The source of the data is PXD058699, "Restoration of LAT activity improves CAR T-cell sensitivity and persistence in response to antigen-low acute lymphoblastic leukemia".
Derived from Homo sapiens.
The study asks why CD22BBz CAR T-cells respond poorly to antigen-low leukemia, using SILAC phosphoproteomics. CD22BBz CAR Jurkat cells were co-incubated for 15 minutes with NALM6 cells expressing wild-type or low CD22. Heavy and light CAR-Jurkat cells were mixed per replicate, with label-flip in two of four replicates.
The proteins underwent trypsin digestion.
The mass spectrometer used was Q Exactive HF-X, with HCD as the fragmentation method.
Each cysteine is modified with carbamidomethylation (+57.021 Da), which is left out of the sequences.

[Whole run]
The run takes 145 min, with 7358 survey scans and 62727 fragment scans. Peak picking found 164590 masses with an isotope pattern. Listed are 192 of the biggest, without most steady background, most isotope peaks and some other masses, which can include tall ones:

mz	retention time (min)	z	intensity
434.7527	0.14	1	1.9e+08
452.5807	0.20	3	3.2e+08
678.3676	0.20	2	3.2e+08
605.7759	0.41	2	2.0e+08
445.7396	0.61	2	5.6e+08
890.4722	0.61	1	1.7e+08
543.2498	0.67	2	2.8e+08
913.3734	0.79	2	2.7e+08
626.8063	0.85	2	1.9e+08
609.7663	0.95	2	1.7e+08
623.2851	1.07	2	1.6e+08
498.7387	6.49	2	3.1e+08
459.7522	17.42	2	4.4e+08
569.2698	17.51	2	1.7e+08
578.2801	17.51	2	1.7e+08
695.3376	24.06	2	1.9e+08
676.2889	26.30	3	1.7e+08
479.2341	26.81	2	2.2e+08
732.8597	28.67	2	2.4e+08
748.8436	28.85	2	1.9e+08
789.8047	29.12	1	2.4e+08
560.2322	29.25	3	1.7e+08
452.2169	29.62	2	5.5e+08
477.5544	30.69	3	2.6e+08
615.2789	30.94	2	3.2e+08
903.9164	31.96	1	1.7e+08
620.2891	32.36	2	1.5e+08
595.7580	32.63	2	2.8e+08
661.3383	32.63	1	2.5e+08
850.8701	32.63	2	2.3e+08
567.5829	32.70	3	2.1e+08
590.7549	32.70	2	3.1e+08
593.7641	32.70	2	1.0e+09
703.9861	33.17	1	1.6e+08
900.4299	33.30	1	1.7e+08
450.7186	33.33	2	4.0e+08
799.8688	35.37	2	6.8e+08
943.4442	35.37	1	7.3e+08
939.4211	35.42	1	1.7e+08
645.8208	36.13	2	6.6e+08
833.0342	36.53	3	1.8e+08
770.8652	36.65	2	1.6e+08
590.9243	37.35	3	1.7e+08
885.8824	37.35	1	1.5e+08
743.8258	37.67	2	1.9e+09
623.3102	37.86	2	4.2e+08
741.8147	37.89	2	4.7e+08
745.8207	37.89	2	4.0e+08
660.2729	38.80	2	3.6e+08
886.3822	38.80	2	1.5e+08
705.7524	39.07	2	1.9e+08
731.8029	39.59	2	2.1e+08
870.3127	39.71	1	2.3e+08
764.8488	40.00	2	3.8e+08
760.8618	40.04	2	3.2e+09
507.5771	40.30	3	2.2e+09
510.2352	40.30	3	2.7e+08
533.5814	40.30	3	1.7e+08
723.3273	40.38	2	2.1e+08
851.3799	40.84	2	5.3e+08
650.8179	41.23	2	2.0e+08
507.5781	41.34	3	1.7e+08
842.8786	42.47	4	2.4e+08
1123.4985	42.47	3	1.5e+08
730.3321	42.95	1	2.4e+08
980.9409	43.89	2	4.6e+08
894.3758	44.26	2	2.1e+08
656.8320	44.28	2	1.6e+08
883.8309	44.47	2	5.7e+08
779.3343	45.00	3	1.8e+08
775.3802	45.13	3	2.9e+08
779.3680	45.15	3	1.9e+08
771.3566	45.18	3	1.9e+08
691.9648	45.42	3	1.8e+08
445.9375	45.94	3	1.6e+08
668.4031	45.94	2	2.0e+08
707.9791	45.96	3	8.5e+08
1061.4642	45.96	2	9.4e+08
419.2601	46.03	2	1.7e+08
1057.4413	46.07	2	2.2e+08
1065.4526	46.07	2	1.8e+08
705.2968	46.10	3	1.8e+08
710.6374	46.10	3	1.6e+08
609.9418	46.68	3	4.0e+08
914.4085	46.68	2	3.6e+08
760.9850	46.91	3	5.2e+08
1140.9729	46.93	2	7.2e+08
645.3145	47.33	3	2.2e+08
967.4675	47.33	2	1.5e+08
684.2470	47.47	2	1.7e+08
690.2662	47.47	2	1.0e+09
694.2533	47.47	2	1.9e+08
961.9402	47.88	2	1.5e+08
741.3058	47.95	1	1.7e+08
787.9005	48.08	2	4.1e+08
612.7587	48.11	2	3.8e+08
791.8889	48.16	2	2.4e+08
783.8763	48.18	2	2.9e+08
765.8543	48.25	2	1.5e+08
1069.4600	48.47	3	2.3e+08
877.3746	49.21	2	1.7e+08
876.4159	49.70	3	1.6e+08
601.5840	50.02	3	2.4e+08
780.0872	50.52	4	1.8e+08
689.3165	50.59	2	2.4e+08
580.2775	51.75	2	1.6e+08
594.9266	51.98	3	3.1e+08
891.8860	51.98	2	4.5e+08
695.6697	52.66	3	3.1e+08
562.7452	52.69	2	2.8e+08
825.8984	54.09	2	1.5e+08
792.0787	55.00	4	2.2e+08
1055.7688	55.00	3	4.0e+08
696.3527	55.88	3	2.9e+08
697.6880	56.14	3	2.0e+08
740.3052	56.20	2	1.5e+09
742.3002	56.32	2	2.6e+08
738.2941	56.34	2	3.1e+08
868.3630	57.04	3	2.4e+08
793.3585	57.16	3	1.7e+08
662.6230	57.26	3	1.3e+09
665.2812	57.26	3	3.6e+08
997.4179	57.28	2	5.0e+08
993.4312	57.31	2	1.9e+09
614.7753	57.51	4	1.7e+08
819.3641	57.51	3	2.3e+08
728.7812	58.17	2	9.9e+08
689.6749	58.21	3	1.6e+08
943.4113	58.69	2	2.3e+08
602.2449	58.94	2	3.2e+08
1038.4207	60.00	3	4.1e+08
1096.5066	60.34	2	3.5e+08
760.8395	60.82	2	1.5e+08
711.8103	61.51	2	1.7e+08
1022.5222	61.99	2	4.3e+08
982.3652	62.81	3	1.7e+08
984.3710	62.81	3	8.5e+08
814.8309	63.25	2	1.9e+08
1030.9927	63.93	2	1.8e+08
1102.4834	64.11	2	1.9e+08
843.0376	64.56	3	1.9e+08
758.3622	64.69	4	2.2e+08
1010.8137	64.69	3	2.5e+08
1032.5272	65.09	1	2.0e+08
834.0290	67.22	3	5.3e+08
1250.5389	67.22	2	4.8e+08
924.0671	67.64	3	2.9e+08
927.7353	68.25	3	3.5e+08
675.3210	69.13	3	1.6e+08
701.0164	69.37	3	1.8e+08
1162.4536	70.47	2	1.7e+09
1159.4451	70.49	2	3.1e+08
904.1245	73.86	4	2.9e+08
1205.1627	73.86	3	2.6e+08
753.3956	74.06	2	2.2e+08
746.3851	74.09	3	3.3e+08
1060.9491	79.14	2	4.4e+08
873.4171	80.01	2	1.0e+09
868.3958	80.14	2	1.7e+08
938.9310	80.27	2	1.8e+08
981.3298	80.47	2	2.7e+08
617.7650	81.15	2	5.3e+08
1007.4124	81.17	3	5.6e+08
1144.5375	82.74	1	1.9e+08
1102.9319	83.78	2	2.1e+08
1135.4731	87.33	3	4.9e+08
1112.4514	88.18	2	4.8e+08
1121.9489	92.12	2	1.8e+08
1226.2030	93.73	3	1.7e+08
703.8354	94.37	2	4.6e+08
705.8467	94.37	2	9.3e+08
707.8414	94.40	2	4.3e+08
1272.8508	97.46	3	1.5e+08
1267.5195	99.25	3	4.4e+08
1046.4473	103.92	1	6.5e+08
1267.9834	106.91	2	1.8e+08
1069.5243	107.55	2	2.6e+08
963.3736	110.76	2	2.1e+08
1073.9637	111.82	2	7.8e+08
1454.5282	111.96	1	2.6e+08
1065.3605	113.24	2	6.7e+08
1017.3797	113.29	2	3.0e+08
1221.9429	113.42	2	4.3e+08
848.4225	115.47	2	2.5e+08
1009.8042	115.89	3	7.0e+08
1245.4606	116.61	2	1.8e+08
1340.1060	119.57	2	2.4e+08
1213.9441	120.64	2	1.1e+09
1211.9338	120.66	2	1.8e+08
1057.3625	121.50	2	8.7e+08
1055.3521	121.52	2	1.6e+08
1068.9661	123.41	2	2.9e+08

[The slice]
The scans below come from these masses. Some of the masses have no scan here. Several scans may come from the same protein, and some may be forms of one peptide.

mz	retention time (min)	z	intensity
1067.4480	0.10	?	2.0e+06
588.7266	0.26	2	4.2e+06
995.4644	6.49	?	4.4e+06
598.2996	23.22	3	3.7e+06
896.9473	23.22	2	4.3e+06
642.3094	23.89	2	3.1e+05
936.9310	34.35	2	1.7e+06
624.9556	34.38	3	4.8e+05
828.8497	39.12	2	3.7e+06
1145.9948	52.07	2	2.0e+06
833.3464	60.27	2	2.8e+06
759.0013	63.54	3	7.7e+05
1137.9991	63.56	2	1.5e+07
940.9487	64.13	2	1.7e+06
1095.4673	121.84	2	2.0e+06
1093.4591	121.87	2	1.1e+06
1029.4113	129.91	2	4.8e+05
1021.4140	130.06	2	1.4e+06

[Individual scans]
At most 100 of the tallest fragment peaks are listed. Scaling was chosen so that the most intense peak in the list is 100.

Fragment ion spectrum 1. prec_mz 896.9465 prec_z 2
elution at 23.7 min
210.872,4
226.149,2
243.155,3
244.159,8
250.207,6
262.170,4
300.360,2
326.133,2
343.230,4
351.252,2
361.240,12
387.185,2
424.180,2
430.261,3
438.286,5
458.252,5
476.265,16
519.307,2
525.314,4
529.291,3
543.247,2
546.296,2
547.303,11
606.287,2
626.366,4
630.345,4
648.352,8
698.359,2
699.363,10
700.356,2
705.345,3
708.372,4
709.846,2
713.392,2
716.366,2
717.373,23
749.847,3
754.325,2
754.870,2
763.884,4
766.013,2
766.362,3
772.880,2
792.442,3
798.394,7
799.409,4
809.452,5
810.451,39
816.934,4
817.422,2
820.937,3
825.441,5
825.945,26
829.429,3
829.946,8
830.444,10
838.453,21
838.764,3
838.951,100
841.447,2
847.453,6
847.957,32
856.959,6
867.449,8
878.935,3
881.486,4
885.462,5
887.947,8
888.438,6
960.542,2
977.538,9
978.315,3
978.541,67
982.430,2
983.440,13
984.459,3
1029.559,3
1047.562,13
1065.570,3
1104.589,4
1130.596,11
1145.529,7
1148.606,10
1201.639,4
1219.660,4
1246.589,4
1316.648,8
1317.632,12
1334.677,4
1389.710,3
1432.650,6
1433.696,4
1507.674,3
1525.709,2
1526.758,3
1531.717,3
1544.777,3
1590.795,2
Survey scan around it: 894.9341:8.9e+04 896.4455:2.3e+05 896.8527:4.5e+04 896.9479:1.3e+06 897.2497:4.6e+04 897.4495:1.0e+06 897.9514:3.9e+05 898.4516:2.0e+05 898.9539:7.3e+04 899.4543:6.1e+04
Peak annotations:
  250.21 y2
  351.25 y3
  438.29 y4
  525.31 y5
  626.37 y6
  713.39 y7
  810.45 y8
  881.49 y9
  978.54 y10
  1145.53 y11
  1246.59 y12
  1317.63 y13
  1432.65 y14
  1531.72 y15
  766.36 y15^2+
  262.17 b2
  361.24 b3
  476.27 b4
  547.30 b5
  648.35 b6
  983.44 b9
  792.44 y8-H2O
  1047.56 y11-H3PO4
  1148.61 y12-H3PO4
  1334.68 y14-H3PO4
  244.16 b2-H2O
  343.23 b3-H2O
  458.25 b4-H2O
  529.29 b5-H2O
  630.35 b6-H2O
  717.37 b7-H3PO4
  885.46 b9-H3PO4
  1544.78 b16-H3PO4
  519.31 a5
  847.96 precursor-H3PO4^2+
  887.95 precursor-H2O^2+
  888.44 precursor-NH3^2+
  387.19 internal-VDAT
Candidates:
1. K(+4)EVDATS(ph)PAPSTSSTVK(+4)	very strong, 99%
From: Gamma-interferon-inducible protein 16 (IFI16, Q16666)

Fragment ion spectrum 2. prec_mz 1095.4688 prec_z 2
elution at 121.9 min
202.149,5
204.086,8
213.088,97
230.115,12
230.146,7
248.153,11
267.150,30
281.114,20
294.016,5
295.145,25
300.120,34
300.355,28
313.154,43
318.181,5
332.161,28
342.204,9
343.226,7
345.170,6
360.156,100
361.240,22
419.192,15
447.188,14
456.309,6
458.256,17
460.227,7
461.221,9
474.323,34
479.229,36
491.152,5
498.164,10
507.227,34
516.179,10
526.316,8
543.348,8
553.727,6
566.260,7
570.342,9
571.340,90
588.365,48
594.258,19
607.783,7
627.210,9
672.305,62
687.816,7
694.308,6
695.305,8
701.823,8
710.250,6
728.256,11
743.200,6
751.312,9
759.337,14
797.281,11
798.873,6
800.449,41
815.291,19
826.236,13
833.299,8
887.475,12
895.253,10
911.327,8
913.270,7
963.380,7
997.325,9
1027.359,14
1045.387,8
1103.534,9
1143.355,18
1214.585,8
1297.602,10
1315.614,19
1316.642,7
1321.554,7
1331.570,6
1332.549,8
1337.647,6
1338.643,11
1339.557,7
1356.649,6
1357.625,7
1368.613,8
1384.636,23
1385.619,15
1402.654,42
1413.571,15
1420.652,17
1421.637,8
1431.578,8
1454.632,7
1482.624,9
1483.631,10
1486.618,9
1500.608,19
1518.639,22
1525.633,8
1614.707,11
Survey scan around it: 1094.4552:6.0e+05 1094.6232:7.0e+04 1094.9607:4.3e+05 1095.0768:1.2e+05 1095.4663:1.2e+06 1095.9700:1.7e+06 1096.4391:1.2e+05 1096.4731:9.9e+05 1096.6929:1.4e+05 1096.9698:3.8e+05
Peak annotations:
  313.15 y2
  460.23 y3
  672.31 y5
  759.34 y6
  248.15 b2
  361.24 b3
  474.32 b4
  588.37 b5
  800.45 b7
  887.48 b8
  1518.64 b13
  295.15 y2-H2O
  230.15 b2-H2O
  343.23 b3-H2O
  456.31 b4-H2O
  571.34 b5-NH3
  1103.53 b10-H3PO4
  1413.57 b12-H2O
  1420.65 b13-H3PO4
  1454.63 b13-CH4SO
  1500.61 b13-H2O
  751.31 b13-NH3^2+
  300.12 internal-PDS
  342.20 internal-DIL
  360.16 internal-PDF
  447.19 internal-SPDF
  507.23 internal-PDFF
  743.20 internal-PDSS(ph)M(ox)E
Candidates:
1. K(+4)DILNPDSS(ph)M(ox)ETSPDFFF	strong, 85%
2. K(+4)DILNPDS(ph)SM(ox)ETSPDFFF	very weak, 5%
These differ only in where the modification sits.
From: Gamma-interferon-inducible protein 16 (IFI16, Q16666)

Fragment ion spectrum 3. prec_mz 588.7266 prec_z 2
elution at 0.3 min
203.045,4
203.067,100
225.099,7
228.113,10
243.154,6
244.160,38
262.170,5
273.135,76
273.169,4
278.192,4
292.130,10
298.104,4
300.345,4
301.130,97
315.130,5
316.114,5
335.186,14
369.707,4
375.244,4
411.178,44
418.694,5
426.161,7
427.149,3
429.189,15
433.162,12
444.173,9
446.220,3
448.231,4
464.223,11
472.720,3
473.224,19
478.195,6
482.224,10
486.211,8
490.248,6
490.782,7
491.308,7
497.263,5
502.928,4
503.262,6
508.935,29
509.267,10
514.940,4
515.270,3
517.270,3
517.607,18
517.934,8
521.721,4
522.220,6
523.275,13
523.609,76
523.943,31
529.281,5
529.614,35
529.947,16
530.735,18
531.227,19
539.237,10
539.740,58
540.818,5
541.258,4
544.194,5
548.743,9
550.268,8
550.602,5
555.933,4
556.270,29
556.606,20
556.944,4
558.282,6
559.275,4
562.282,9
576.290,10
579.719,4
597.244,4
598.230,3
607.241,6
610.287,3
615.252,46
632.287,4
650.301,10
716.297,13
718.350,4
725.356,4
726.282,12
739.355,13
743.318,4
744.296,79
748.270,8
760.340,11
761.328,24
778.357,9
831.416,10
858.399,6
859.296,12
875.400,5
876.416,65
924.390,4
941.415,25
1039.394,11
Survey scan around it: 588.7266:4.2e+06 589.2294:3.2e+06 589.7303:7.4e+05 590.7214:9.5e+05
Peak annotations:
  433.16 y3
  748.27 y6
  1039.39 y8
  301.13 b2
  429.19 b3
  486.21 b4
  615.25 b5
  744.30 b6
  876.42 b7
  203.07 y2-H3PO4
  335.19 y3-H3PO4
  544.19 y4-H2O
  778.36 y7-H3PO4
  859.30 y7-NH3
  941.42 y8-H3PO4
  411.18 b3-H2O
  597.24 b5-H2O
  598.23 b5-NH3
  726.28 b6-H2O
  858.40 b7-H2O
  473.22 b8-H3PO4^2+
  273.14 a2
  716.30 a6
  539.74 precursor-H3PO4^2+
  579.72 precursor-H2O^2+
  244.16 internal-EK(+4)-H2O
  262.17 internal-EK(+4)
  292.13 internal-YQ
  298.10 internal-GEE-H2O
  315.13 internal-QGE
  316.11 internal-GEE
  444.17 internal-QGEE
  448.23 internal-GEEK(+4)
  478.20 internal-YQGE
Candidates:
1. HYQGEEK(+4)S(ph)D	strong, 90%
From: General transcription factor IIF subunit 2 (GTF2F2, P13984)

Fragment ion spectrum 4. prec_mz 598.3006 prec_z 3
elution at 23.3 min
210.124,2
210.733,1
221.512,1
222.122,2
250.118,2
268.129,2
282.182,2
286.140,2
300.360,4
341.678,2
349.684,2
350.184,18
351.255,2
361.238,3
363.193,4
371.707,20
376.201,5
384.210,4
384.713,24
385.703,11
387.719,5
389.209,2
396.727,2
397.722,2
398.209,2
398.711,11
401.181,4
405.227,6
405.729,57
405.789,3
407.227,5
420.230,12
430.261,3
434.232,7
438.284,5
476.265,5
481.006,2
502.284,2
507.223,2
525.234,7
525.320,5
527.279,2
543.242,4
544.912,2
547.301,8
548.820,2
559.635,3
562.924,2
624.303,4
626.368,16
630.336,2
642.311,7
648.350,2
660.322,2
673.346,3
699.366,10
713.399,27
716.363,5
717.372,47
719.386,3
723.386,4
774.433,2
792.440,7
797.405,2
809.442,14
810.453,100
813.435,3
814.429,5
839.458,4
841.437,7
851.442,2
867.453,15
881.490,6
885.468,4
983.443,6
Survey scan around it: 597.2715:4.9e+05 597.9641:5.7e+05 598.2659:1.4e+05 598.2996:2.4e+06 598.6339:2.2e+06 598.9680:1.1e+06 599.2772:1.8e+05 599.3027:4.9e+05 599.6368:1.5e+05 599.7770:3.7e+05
The same neutral mass as scan 1, at another charge and at about the same time. The peaks in common include that scan's b9, y3, y4, y5, y6, y7, y8 and y9.
Peak annotations:
  351.26 y3
  438.28 y4
  525.32 y5
  626.37 y6
  713.40 y7
  810.45 y8
  405.73 y8^2+
  881.49 y9
  361.24 b3
  476.27 b4
  547.30 b5
  648.35 b6
  983.44 b9
  792.44 y8-H2O
  396.73 y8-H2O^2+
  630.34 b6-H2O
  717.37 b7-H3PO4
  814.43 b8-H3PO4
  885.47 b9-H3PO4
  286.14 internal-VDA
Candidates:
1. K(+4)EVDATS(ph)PAPSTSSTVK(+4)	strong, 95%
From: Gamma-interferon-inducible protein 16 (IFI16, Q16666)

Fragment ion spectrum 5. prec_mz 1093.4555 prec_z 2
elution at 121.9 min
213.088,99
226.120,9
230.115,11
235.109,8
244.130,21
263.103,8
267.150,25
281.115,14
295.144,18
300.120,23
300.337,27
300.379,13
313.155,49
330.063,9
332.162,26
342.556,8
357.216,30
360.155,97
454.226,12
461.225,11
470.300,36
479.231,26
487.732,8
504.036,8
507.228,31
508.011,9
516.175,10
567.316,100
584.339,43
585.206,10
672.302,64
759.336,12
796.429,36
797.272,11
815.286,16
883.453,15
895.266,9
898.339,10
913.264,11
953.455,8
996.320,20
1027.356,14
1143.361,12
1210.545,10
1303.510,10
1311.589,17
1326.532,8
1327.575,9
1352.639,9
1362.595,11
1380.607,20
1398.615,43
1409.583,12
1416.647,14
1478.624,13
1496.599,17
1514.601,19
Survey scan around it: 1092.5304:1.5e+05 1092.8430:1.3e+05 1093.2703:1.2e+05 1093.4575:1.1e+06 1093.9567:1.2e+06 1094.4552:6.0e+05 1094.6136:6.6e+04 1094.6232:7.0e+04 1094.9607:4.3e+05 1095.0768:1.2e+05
Compared with scan 2, this peptide measures about 4.03 Da lighter. The peaks in common include scan 2's y2, y5 and y6. Shifted by that mass: scan 2's b2 to 244.13, b3 to 357.22, b4 to 470.30, b5 to 584.34, b7 to 796.43.
Peak annotations:
  313.16 y2
  672.30 y5
  759.34 y6
  244.13 b2
  357.22 b3
  470.30 b4
  584.34 b5
  796.43 b7
  883.45 b8
  1326.53 b11
  1514.60 b13
  295.14 y2-H2O
  226.12 b2-H2O
  567.32 b5-NH3
  1409.58 b12-H2O
  1416.65 b13-H3PO4
  1496.60 b13-H2O
  300.12 internal-PDS
  360.16 internal-PDF
  507.23 internal-PDFF
Candidates:
1. KDILNPDSS(ph)M(ox)ETSPDFFF	strong, 95%
From: Gamma-interferon-inducible protein 16 (IFI16, Q16666)

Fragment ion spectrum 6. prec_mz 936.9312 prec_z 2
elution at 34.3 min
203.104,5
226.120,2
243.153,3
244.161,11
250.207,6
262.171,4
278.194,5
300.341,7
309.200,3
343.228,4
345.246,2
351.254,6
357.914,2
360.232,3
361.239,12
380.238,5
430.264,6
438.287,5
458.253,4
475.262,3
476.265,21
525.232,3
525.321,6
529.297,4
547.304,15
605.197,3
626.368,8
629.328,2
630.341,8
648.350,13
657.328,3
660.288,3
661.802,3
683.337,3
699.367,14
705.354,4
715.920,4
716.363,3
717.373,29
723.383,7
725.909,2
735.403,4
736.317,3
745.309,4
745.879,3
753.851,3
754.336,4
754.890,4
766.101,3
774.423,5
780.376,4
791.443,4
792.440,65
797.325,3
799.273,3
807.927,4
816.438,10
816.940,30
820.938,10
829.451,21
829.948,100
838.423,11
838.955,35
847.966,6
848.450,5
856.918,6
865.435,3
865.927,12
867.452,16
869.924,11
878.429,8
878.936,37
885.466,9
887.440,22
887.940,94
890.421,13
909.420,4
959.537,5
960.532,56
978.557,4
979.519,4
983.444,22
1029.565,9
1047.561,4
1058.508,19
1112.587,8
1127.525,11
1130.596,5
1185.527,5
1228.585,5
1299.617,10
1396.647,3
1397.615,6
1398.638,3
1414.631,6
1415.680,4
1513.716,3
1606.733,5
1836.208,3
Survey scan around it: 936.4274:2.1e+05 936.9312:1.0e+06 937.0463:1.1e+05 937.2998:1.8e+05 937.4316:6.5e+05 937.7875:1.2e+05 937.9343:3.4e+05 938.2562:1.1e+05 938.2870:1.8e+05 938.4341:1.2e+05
Against scan 4, the neutral mass is about 79.97 Da heavier. The peaks in common include scan 4's b4, b5, b6, b9, y3, y4, y5 and y6. Shifted by that mass: that scan's y8 to 890.42.
Peak annotations:
  250.21 y2
  351.25 y3
  438.29 y4
  525.32 y5
  626.37 y6
  890.42 y8
  1058.51 y10
  262.17 b2
  361.24 b3
  476.27 b4
  547.30 b5
  648.35 b6
  983.44 b9
  792.44 y8-H3PO4
  960.53 y10-H3PO4
  1127.53 y11-H3PO4
  1228.59 y12-H3PO4
  1299.62 y13-H3PO4
  1414.63 y14-H3PO4
  1513.72 y15-H3PO4
  244.16 b2-H2O
  343.23 b3-H2O
  458.25 b4-H2O
  529.30 b5-H2O
  630.34 b6-H2O
  717.37 b7-H3PO4
  885.47 b9-H3PO4
  887.94 precursor-H3PO4^2+
Candidates:
1. K(+4)EVDATS(ph)PAPS(ph)TSSTVK(+4)	strong, 95%
From: Gamma-interferon-inducible protein 16 (IFI16, Q16666)

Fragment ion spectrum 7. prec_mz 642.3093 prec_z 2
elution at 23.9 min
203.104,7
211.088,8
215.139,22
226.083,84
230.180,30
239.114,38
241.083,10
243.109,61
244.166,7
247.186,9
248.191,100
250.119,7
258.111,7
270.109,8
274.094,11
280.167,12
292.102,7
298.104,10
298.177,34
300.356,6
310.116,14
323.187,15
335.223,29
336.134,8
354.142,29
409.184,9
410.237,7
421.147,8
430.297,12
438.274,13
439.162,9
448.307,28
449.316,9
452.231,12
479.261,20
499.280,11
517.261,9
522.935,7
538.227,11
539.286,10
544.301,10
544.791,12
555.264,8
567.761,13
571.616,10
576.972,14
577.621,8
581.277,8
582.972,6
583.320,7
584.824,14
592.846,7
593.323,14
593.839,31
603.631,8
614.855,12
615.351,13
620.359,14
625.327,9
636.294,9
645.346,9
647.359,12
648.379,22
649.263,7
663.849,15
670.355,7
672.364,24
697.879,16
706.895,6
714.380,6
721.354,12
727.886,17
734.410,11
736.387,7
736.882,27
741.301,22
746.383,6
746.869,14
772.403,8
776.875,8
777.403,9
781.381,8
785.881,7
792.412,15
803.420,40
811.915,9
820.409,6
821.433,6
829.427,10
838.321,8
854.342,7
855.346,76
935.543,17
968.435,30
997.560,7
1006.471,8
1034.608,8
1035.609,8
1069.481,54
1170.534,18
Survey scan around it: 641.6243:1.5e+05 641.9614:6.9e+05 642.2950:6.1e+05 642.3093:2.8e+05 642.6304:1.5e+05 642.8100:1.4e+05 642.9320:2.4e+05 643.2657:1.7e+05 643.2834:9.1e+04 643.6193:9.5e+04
Peak annotations:
  323.19 y3
  452.23 y4
  581.28 y5
  741.30 y6
  855.35 y7
  968.44 y8
  1069.48 y9
  1170.53 y10
  215.14 b2
  838.32 y7-NH3
  298.18 b3-H2O
Candidates:
1. LTTINCEEGDK(+4)	very strong, 99%
From: Gamma-interferon-inducible protein 16 (IFI16, Q16666)

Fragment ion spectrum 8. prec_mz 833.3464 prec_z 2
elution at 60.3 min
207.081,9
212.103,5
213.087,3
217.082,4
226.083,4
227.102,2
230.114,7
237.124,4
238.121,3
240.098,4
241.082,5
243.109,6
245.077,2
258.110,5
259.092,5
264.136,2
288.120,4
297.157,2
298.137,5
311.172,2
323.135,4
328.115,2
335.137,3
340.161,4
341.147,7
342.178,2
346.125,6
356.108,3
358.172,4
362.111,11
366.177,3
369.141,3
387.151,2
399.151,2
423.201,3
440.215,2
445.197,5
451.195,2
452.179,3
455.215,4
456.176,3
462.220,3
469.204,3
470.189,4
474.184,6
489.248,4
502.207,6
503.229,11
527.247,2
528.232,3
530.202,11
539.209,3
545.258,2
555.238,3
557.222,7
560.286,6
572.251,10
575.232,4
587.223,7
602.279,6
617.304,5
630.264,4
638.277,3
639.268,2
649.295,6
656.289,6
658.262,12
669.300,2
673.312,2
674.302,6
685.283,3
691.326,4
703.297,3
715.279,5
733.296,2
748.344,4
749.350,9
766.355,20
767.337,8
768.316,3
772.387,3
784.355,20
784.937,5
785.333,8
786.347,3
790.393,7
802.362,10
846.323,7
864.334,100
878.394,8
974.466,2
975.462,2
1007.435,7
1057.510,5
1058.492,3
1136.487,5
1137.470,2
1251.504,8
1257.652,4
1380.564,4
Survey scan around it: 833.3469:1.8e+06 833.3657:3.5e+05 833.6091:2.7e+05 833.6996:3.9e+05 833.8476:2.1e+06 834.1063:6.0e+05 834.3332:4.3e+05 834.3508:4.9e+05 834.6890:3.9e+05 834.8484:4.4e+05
Peak annotations:
  207.08 y2
  335.14 y4
  503.23 y6
  864.33 y9
  445.20 b4
  674.30 b6
  802.36 b7
  572.25 y7-H3PO4
  669.30 y8-H3PO4
  766.36 y9-H3PO4
  846.32 y9-H2O
  298.14 b3-H2O
  555.24 b5-H2O
  656.29 b6-H2O
  785.33 b7-NH3
  784.36 precursor-H3PO4^2+
  297.16 internal-PAGA
  328.12 internal-SEE-H2O
  340.16 internal-QTQ-H2O
  346.13 internal-SEE
  358.17 internal-QTQ
  362.11 internal-PPS(ph)
  369.14 internal-EEQ-H2O
  387.15 internal-EEQ
  474.18 internal-SEEQ
  530.20 internal-PPS(ph)PA
  587.22 internal-PPS(ph)PAG
Candidates:
1. VSEEQTQPPS(ph)PAGAGM	very strong, 99%
From: Gamma-interferon-inducible protein 16 (IFI16, Q16666)

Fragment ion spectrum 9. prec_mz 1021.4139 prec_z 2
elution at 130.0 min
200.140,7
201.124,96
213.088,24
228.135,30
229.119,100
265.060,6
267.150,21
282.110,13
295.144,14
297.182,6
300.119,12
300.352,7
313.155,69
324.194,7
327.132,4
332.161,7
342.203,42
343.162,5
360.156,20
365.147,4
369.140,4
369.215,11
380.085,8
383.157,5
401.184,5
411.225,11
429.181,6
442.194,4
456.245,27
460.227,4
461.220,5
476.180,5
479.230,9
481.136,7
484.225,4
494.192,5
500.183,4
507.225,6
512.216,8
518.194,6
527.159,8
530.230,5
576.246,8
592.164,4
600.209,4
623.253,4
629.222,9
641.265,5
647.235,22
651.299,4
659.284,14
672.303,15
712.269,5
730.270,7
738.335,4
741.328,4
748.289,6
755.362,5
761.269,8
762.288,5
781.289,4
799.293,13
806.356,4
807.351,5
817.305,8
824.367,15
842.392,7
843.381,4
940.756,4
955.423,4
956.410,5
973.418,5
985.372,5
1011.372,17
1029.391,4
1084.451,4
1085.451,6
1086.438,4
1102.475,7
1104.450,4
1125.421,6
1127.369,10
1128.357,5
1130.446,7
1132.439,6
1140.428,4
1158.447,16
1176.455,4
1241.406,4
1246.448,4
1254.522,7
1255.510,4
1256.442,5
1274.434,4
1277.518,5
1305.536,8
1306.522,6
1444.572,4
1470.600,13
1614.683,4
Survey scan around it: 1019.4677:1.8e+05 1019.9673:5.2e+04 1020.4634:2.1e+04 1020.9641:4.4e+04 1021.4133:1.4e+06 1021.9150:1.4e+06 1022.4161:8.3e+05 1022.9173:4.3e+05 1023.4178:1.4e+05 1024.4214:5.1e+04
Against scan 2, the neutral mass is about 148.11 Da lighter. Shared peaks include that scan's y2, y3 and y5.
Peak annotations:
  313.16 y2
  460.23 y3
  672.30 y5
  229.12 b2
  342.20 b3
  456.25 b4
  755.36 b7
  842.39 b8
  1102.48 b10
  295.14 y2-H2O
  741.33 y6-H3PO4
  324.19 b3-H2O
  651.30 b6-NH3
  738.34 b7-NH3
  955.42 b9-H2O
  956.41 b9-NH3
  1085.45 b10-NH3
  201.12 a2
  200.14 internal-LN-CO
  213.09 internal-PD
  228.14 internal-LN
  265.06 internal-S(ph)P
  282.11 internal-PDS-H2O
  300.12 internal-PDS
  327.13 internal-NPD
  360.16 internal-PDF
  380.09 internal-S(ph)PD
  481.14 internal-TS(ph)PD
  507.23 internal-PDFF
  518.19 internal-PDSSM
  527.16 internal-S(ph)PDF
  647.24 internal-PDSSME
Candidates:
1. DILNPDSSMETS(ph)PDFFF	strong, 95%
From: Gamma-interferon-inducible protein 16 (IFI16, Q16666)

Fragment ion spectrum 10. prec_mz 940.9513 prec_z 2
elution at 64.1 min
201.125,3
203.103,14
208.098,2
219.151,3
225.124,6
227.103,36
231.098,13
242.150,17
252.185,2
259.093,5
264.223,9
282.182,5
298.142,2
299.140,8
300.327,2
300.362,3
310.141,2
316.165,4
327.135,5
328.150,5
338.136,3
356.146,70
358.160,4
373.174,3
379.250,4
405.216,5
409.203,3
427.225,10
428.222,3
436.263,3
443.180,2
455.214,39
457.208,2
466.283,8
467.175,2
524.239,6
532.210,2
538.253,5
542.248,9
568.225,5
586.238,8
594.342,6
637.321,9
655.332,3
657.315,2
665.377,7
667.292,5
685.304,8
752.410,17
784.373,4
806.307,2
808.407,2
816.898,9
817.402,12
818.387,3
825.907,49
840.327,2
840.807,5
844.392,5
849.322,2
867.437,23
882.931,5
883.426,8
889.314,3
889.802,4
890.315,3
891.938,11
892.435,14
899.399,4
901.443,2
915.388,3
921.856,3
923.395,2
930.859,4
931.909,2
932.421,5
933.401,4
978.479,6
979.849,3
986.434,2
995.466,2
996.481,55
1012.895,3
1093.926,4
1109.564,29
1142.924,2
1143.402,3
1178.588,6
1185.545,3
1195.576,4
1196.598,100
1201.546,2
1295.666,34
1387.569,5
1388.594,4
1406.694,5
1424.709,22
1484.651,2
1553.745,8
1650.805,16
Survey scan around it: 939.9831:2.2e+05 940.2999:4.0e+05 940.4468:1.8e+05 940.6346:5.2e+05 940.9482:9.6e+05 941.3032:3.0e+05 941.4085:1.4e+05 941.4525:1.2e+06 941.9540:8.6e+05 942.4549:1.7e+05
Peak annotations:
  264.22 y2
  379.25 y3
  466.28 y4
  594.34 y5
  665.38 y6
  752.41 y7
  867.44 y8
  996.48 y9
  1109.56 y10
  1196.60 y11
  1295.67 y12
  1424.71 y13
  1553.75 y14
  1650.81 y15
  825.91 y15^2+
  231.10 b2
  328.15 b3
  586.24 b5
  685.30 b6
  978.48 y9-H2O
  1178.59 y11-H2O
  1406.69 y13-H2O
  816.90 y15-H2O^2+
  310.14 b3-H2O
  568.23 b5-H2O
  667.29 b6-H2O
  1484.65 b14-H2O
  203.10 a2
  657.32 a6
  201.13 internal-SI
  227.10 internal-EP
  259.09 internal-EE
  338.14 internal-EPE-H2O
  356.15 internal-EPE
  358.16 internal-EEV
  455.21 internal-PEEV
  542.25 internal-PEEVS
  655.33 internal-PEEVSI
  817.40 y15-H2O^2+ iso1
Candidates:
1. TEPEEVSIEDSAQSDLK(+4)	very strong, 99%
From: Gamma-interferon-inducible protein 16 (IFI16, Q16666)

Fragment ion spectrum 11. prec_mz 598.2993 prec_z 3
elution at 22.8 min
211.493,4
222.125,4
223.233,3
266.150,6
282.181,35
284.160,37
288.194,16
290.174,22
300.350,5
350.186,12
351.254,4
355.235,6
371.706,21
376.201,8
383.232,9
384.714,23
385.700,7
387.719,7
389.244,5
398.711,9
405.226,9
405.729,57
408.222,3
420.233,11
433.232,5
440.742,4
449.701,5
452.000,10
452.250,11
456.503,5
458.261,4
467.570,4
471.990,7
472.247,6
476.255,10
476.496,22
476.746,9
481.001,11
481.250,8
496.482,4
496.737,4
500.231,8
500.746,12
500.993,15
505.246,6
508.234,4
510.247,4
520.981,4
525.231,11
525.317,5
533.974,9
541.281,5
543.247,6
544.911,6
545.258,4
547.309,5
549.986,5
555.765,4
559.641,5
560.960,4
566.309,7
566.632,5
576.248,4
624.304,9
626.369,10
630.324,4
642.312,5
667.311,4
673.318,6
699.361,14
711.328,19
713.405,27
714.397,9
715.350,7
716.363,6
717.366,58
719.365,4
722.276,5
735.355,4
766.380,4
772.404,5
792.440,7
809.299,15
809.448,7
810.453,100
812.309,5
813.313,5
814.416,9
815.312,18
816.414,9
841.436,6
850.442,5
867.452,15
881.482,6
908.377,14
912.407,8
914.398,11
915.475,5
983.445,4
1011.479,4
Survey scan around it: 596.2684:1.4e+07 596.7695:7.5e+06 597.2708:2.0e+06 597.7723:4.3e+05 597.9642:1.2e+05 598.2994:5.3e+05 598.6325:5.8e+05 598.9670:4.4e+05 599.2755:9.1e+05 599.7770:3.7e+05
Same neutral mass as scan 1, in a different charge state. Recurring here: scan 1's b5, b9, y3, y5, y6, y7, y8 and y9.
Peak annotations:
  351.25 y3
  525.32 y5
  626.37 y6
  713.41 y7
  810.45 y8
  405.73 y8^2+
  881.48 y9
  547.31 b5
  912.41 b8
  983.45 b9
  792.44 y8-H2O
  458.26 b4-H2O
  717.37 b7-H3PO4
  814.42 b8-H3PO4
  266.15 internal-PAP
Candidates:
1. K(+4)EVDATS(ph)PAPSTSSTVK(+4)	weak, 50%
2. K(+4)EVDAT(ph)SPAPSTSSTVK(+4)	weak, 45%
These differ only in where the modification sits.
From: Gamma-interferon-inducible protein 16 (IFI16, Q16666)

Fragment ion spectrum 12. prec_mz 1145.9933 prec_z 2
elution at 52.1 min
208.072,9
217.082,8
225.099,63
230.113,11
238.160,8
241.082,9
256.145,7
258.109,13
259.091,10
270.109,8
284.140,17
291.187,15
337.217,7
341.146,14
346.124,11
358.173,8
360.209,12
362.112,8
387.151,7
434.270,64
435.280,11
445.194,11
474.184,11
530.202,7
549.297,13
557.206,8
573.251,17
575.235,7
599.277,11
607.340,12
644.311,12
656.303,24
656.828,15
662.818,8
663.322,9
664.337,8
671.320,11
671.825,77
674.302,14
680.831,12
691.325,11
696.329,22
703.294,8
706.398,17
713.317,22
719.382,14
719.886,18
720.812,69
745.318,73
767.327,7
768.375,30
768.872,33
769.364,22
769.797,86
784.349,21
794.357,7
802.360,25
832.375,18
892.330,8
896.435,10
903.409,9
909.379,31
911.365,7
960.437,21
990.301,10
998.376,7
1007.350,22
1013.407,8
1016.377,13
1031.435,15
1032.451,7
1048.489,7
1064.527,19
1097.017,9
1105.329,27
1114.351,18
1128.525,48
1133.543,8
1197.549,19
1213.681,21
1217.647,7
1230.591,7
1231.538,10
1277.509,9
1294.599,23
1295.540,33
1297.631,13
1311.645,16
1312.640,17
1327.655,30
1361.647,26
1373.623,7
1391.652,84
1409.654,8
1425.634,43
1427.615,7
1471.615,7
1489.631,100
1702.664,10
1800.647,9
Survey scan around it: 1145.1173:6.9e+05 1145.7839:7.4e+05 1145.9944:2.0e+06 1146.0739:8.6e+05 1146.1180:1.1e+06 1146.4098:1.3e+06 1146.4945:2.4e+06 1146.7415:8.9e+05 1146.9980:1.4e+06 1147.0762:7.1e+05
Relative to scan 8, this peptide measures about 625.29 Da heavier. The peaks in common include that scan's b4, b6 and b7. Shifted by that mass: that scan's y2 to 832.38 (y8 here), y4 to 960.44 (y10 here), y6 to 1128.53 (y12 here), y9 to 1489.63 (y15 here).
Peak annotations:
  238.16 y2
  644.31 y6
  832.38 y8
  903.41 y9
  960.44 y10
  1128.53 y12
  1295.54 y13
  1489.63 y15
  745.32 y15^2+
  445.19 b4
  573.25 b5
  674.30 b6
  802.36 b7
  768.38 y8-CH4SO
  896.44 y10-CH4SO
  1064.53 y12-CH4SO
  1197.55 y13-H3PO4
  1277.51 y13-H2O
  599.28 y13-H3PO4^2+
  1294.60 y14-H3PO4
  1391.65 y15-H3PO4
  1425.63 y15-CH4SO
  1471.62 y15-H2O
  696.33 y15-H3PO4^2+
  713.32 y15-CH4SO^2+
  784.35 b7-H2O
  1361.65 b14-H3PO4
  1097.02 precursor-H3PO4^2+
  346.12 internal-SEE
  358.17 internal-QTQ
  362.11 internal-PPS(ph)
  387.15 internal-EEQ
  474.18 internal-SEEQ
  530.20 internal-PPS(ph)PA
Candidates:
1. VSEEQTQPPS(ph)PAGAGMSTAM(ox)GR(+6)	strong, 95%
From: Gamma-interferon-inducible protein 16 (IFI16, Q16666)

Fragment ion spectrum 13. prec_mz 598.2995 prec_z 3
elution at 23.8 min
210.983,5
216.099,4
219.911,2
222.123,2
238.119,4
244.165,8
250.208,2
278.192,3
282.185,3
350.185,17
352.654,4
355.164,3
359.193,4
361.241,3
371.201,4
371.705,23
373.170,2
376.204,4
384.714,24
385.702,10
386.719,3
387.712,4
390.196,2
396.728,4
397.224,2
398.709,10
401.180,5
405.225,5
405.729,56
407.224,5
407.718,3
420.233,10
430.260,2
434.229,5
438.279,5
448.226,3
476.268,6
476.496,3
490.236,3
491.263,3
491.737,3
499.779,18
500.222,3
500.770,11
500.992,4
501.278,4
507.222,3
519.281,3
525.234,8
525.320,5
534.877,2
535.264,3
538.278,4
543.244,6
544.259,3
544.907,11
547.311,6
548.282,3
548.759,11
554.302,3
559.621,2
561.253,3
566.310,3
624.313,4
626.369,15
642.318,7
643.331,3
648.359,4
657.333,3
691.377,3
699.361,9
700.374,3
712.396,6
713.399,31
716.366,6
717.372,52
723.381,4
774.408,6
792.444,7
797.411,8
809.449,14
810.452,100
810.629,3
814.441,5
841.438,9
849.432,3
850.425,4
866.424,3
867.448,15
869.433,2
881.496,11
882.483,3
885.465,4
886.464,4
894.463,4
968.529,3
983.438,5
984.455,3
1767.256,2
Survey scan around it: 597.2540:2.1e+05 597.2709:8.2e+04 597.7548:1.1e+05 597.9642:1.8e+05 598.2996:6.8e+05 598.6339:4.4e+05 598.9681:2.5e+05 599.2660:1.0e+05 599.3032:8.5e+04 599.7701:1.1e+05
The same neutral mass as scan 1, at another charge and at about the same time. Recurring here: scan 1's b9, y2, y4, y5, y6, y7, y8 and y9.
Peak annotations:
  250.21 y2
  438.28 y4
  525.32 y5
  626.37 y6
  713.40 y7
  810.45 y8
  405.73 y8^2+
  881.50 y9
  361.24 b3
  476.27 b4
  547.31 b5
  648.36 b6
  983.44 b9
  792.44 y8-H2O
  396.73 y8-H2O^2+
  397.22 y8-NH3^2+
  244.17 b2-H2O
  717.37 b7-H3PO4
  359.19 b7-H3PO4^2+
  814.44 b8-H3PO4
  407.72 b8-H3PO4^2+
  885.47 b9-H3PO4
  561.25 internal-PSTSST
  886.46 b9-H3PO4 iso1
Candidates:
1. K(+4)EVDATS(ph)PAPSTSSTVK(+4)	strong, 90%
2. K(+4)EVDAT(ph)SPAPSTSSTVK(+4)	very weak, 10%
These differ only in where the modification sits.
From: Gamma-interferon-inducible protein 16 (IFI16, Q16666)

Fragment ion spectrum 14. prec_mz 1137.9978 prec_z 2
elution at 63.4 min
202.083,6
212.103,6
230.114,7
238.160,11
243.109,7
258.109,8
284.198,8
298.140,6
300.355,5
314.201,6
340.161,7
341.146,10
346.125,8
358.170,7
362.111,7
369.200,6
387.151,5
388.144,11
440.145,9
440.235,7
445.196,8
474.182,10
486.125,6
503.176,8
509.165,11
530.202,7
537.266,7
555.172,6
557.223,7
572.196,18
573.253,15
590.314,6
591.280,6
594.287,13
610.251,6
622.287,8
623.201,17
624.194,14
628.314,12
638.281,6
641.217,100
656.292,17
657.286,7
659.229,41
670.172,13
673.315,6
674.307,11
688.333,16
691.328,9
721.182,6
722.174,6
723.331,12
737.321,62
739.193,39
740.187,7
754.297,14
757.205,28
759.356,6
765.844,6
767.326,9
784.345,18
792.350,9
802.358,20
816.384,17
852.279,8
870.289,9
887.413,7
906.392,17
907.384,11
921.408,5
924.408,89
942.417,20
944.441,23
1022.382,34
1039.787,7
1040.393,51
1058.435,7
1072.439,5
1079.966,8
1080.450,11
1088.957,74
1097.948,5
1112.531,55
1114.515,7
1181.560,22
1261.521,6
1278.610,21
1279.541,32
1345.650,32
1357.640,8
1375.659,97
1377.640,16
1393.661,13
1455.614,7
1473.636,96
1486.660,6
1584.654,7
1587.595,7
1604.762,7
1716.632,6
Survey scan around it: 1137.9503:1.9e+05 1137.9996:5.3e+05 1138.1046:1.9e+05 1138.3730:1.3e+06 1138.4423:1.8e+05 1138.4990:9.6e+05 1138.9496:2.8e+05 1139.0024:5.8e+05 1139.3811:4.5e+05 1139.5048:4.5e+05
Against scan 12, this peptide measures about 15.99 Da lighter. Shared peaks include that scan's b4, b5, b6, b7 and y2. Moved by the same mass: that scan's y6 to 628.31, y8 to 816.38, y9 to 887.41, y10 to 944.44, y12 to 1112.53.
Peak annotations:
  238.16 y2
  369.20 y3
  440.24 y4
  628.31 y6
  759.36 y7
  816.38 y8
  887.41 y9
  944.44 y10
  1112.53 y12
  1279.54 y13
  1473.64 y15
  737.32 y15^2+
  445.20 b4
  573.25 b5
  674.31 b6
  802.36 b7
  1181.56 y13-H3PO4
  1261.52 y13-H2O
  591.28 y13-H3PO4^2+
  1278.61 y14-H3PO4
  1375.66 y15-H3PO4
  1455.61 y15-H2O
  688.33 y15-H3PO4^2+
  1584.65 y16-NH3
  792.35 y16-H2O^2+
  1604.76 y17-H3PO4
  907.38 y18-NH3^2+
  1079.97 y21-NH3^2+
  298.14 b3-H2O
  656.29 b6-H2O
  657.29 b6-NH3
  784.35 b7-H2O
  340.16 internal-QTQ-H2O
  346.13 internal-SEE
  358.17 internal-QTQ
  362.11 internal-PPS(ph)
  387.15 internal-EEQ
  474.18 internal-SEEQ
  530.20 internal-PPS(ph)PA
Candidates:
1. VSEEQTQPPS(ph)PAGAGMSTAMGR(+6)	very strong, 99%
From: Gamma-interferon-inducible protein 16 (IFI16, Q16666)

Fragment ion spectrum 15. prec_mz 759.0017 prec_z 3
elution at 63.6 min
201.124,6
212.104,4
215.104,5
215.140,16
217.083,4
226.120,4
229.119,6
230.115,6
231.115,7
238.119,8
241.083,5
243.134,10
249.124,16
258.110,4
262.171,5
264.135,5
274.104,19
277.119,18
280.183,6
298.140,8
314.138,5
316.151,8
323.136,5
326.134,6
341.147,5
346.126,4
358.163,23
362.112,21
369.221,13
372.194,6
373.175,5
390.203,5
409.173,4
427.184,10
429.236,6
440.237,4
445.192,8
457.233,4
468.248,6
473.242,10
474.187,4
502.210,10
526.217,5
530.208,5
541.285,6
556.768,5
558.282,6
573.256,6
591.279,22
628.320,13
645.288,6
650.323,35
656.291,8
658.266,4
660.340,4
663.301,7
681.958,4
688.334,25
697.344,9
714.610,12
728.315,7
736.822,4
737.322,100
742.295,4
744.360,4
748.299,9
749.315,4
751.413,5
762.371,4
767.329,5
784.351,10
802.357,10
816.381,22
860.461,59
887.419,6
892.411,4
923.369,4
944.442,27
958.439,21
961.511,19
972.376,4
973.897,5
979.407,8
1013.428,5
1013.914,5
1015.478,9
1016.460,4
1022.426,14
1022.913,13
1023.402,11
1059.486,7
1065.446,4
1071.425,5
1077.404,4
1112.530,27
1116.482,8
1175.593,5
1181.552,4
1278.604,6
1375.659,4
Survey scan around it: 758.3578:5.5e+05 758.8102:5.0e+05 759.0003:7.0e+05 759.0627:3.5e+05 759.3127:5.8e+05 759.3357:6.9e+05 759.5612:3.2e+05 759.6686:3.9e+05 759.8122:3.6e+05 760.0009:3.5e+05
Same neutral mass as scan 14, at another charge and at about the same time. Shared peaks include scan 14's b7, y4, y6, y8, y9, y10, y12 and y15^2+.
Peak annotations:
  440.24 y4
  541.29 y5
  628.32 y6
  816.38 y8
  887.42 y9
  944.44 y10
  1015.48 y11
  1112.53 y12
  556.77 y12^2+
  737.32 y15^2+
  316.15 b3
  445.19 b4
  573.26 b5
  802.36 b7
  1181.55 y13-H3PO4
  591.28 y13-H3PO4^2+
  1278.60 y14-H3PO4
  1375.66 y15-H3PO4
  688.33 y15-H3PO4^2+
  728.32 y15-H2O^2+
  298.14 b3-H2O
  427.18 b4-H2O
  656.29 b6-H2O
  784.35 b7-H2O
  226.12 internal-PAG
  346.13 internal-SEE
  362.11 internal-PPS(ph)
  474.19 internal-SEEQ
Candidates:
1. VSEEQTQPPS(ph)PAGAGMSTAMGR(+6)	very strong, 99%
From: Gamma-interferon-inducible protein 16 (IFI16, Q16666)

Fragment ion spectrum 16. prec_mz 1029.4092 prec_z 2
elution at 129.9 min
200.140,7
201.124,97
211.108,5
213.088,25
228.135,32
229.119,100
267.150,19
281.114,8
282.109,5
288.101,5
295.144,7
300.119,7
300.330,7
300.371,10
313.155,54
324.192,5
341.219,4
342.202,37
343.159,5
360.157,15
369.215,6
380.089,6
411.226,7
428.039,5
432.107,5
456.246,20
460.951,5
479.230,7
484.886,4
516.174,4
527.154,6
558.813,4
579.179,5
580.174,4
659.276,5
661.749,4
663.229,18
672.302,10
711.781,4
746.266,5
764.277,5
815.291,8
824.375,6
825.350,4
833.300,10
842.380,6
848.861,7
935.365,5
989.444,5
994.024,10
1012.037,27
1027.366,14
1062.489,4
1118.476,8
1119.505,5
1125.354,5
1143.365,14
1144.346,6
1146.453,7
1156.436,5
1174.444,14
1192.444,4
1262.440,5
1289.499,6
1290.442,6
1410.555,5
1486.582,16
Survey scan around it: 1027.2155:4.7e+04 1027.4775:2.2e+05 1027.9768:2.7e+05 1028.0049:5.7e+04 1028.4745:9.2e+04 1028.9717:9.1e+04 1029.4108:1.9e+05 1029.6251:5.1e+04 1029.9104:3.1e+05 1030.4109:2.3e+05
Against scan 9, this peptide measures about 15.99 Da heavier. The peaks in common include that scan's b2, b3, b4, y2 and y5. Moved by the same mass: scan 9's b10 to 1118.48.
Peak annotations:
  313.16 y2
  672.30 y5
  229.12 b2
  342.20 b3
  456.25 b4
  1118.48 b10
  295.14 y2-H2O
  211.11 b2-H2O
  324.19 b3-H2O
  824.38 b8-H2O
  201.12 a2
  200.14 internal-LN-CO
  213.09 internal-PD
  228.14 internal-LN
  282.11 internal-PDS-H2O
  300.12 internal-PDS
  341.22 internal-ILN
  360.16 internal-PDF
  380.09 internal-S(ph)PD
  527.15 internal-S(ph)PDF
  663.23 internal-PDSSM(ox)E
Candidates:
1. DILNPDSSM(ox)ETS(ph)PDFFF	moderate, 80%
2. DILNPDSSM(ox)ET(ph)SPDFFF	very weak, 5%
These differ only in where the modification sits.
From: Gamma-interferon-inducible protein 16 (IFI16, Q16666)

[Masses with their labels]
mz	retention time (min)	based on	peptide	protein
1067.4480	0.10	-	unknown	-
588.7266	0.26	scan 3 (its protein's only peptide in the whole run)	HYQGEEK(+4)S(ph)D	GTF2F2 (rests on one peptide)
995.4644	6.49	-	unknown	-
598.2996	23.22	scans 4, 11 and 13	K(+4)EVDATS(ph)PAPSTSSTVK(+4)	IFI16
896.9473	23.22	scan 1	K(+4)EVDATS(ph)PAPSTSSTVK(+4)	IFI16
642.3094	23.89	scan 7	LTTINCEEGDK(+4)	IFI16
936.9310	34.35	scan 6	K(+4)EVDATS(ph)PAPS(ph)TSSTVK(+4)	IFI16
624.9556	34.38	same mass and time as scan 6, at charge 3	K(+4)EVDATS(ph)PAPS(ph)TSSTVK(+4)	IFI16
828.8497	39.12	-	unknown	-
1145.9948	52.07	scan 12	VSEEQTQPPS(ph)PAGAGMSTAM(ox)GR(+6)	IFI16
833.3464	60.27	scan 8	VSEEQTQPPS(ph)PAGAGM	IFI16
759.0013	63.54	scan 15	VSEEQTQPPS(ph)PAGAGMSTAMGR(+6)	IFI16
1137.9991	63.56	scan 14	VSEEQTQPPS(ph)PAGAGMSTAMGR(+6)	IFI16
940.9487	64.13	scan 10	TEPEEVSIEDSAQSDLK(+4)	IFI16
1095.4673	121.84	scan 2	K(+4)DILNPDSS(ph)M(ox)ETSPDFFF (site uncertain)	IFI16
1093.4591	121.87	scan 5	KDILNPDSS(ph)M(ox)ETSPDFFF	IFI16
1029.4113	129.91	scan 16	DILNPDSSM(ox)ETS(ph)PDFFF (site uncertain)	IFI16
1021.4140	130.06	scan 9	DILNPDSSMETS(ph)PDFFF	IFI16

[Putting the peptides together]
- Scans 1, 2, 4, 5, 6, 7, 8, 9, 10, 11, 12, 13, 14, 15 and 16: 7 peptides of Gamma-interferon-inducible protein 16 (IFI16, Q16666). These scans cover residues 100-116, 144-165, 562-578, 722-732 and 768-785 of its 785 residues.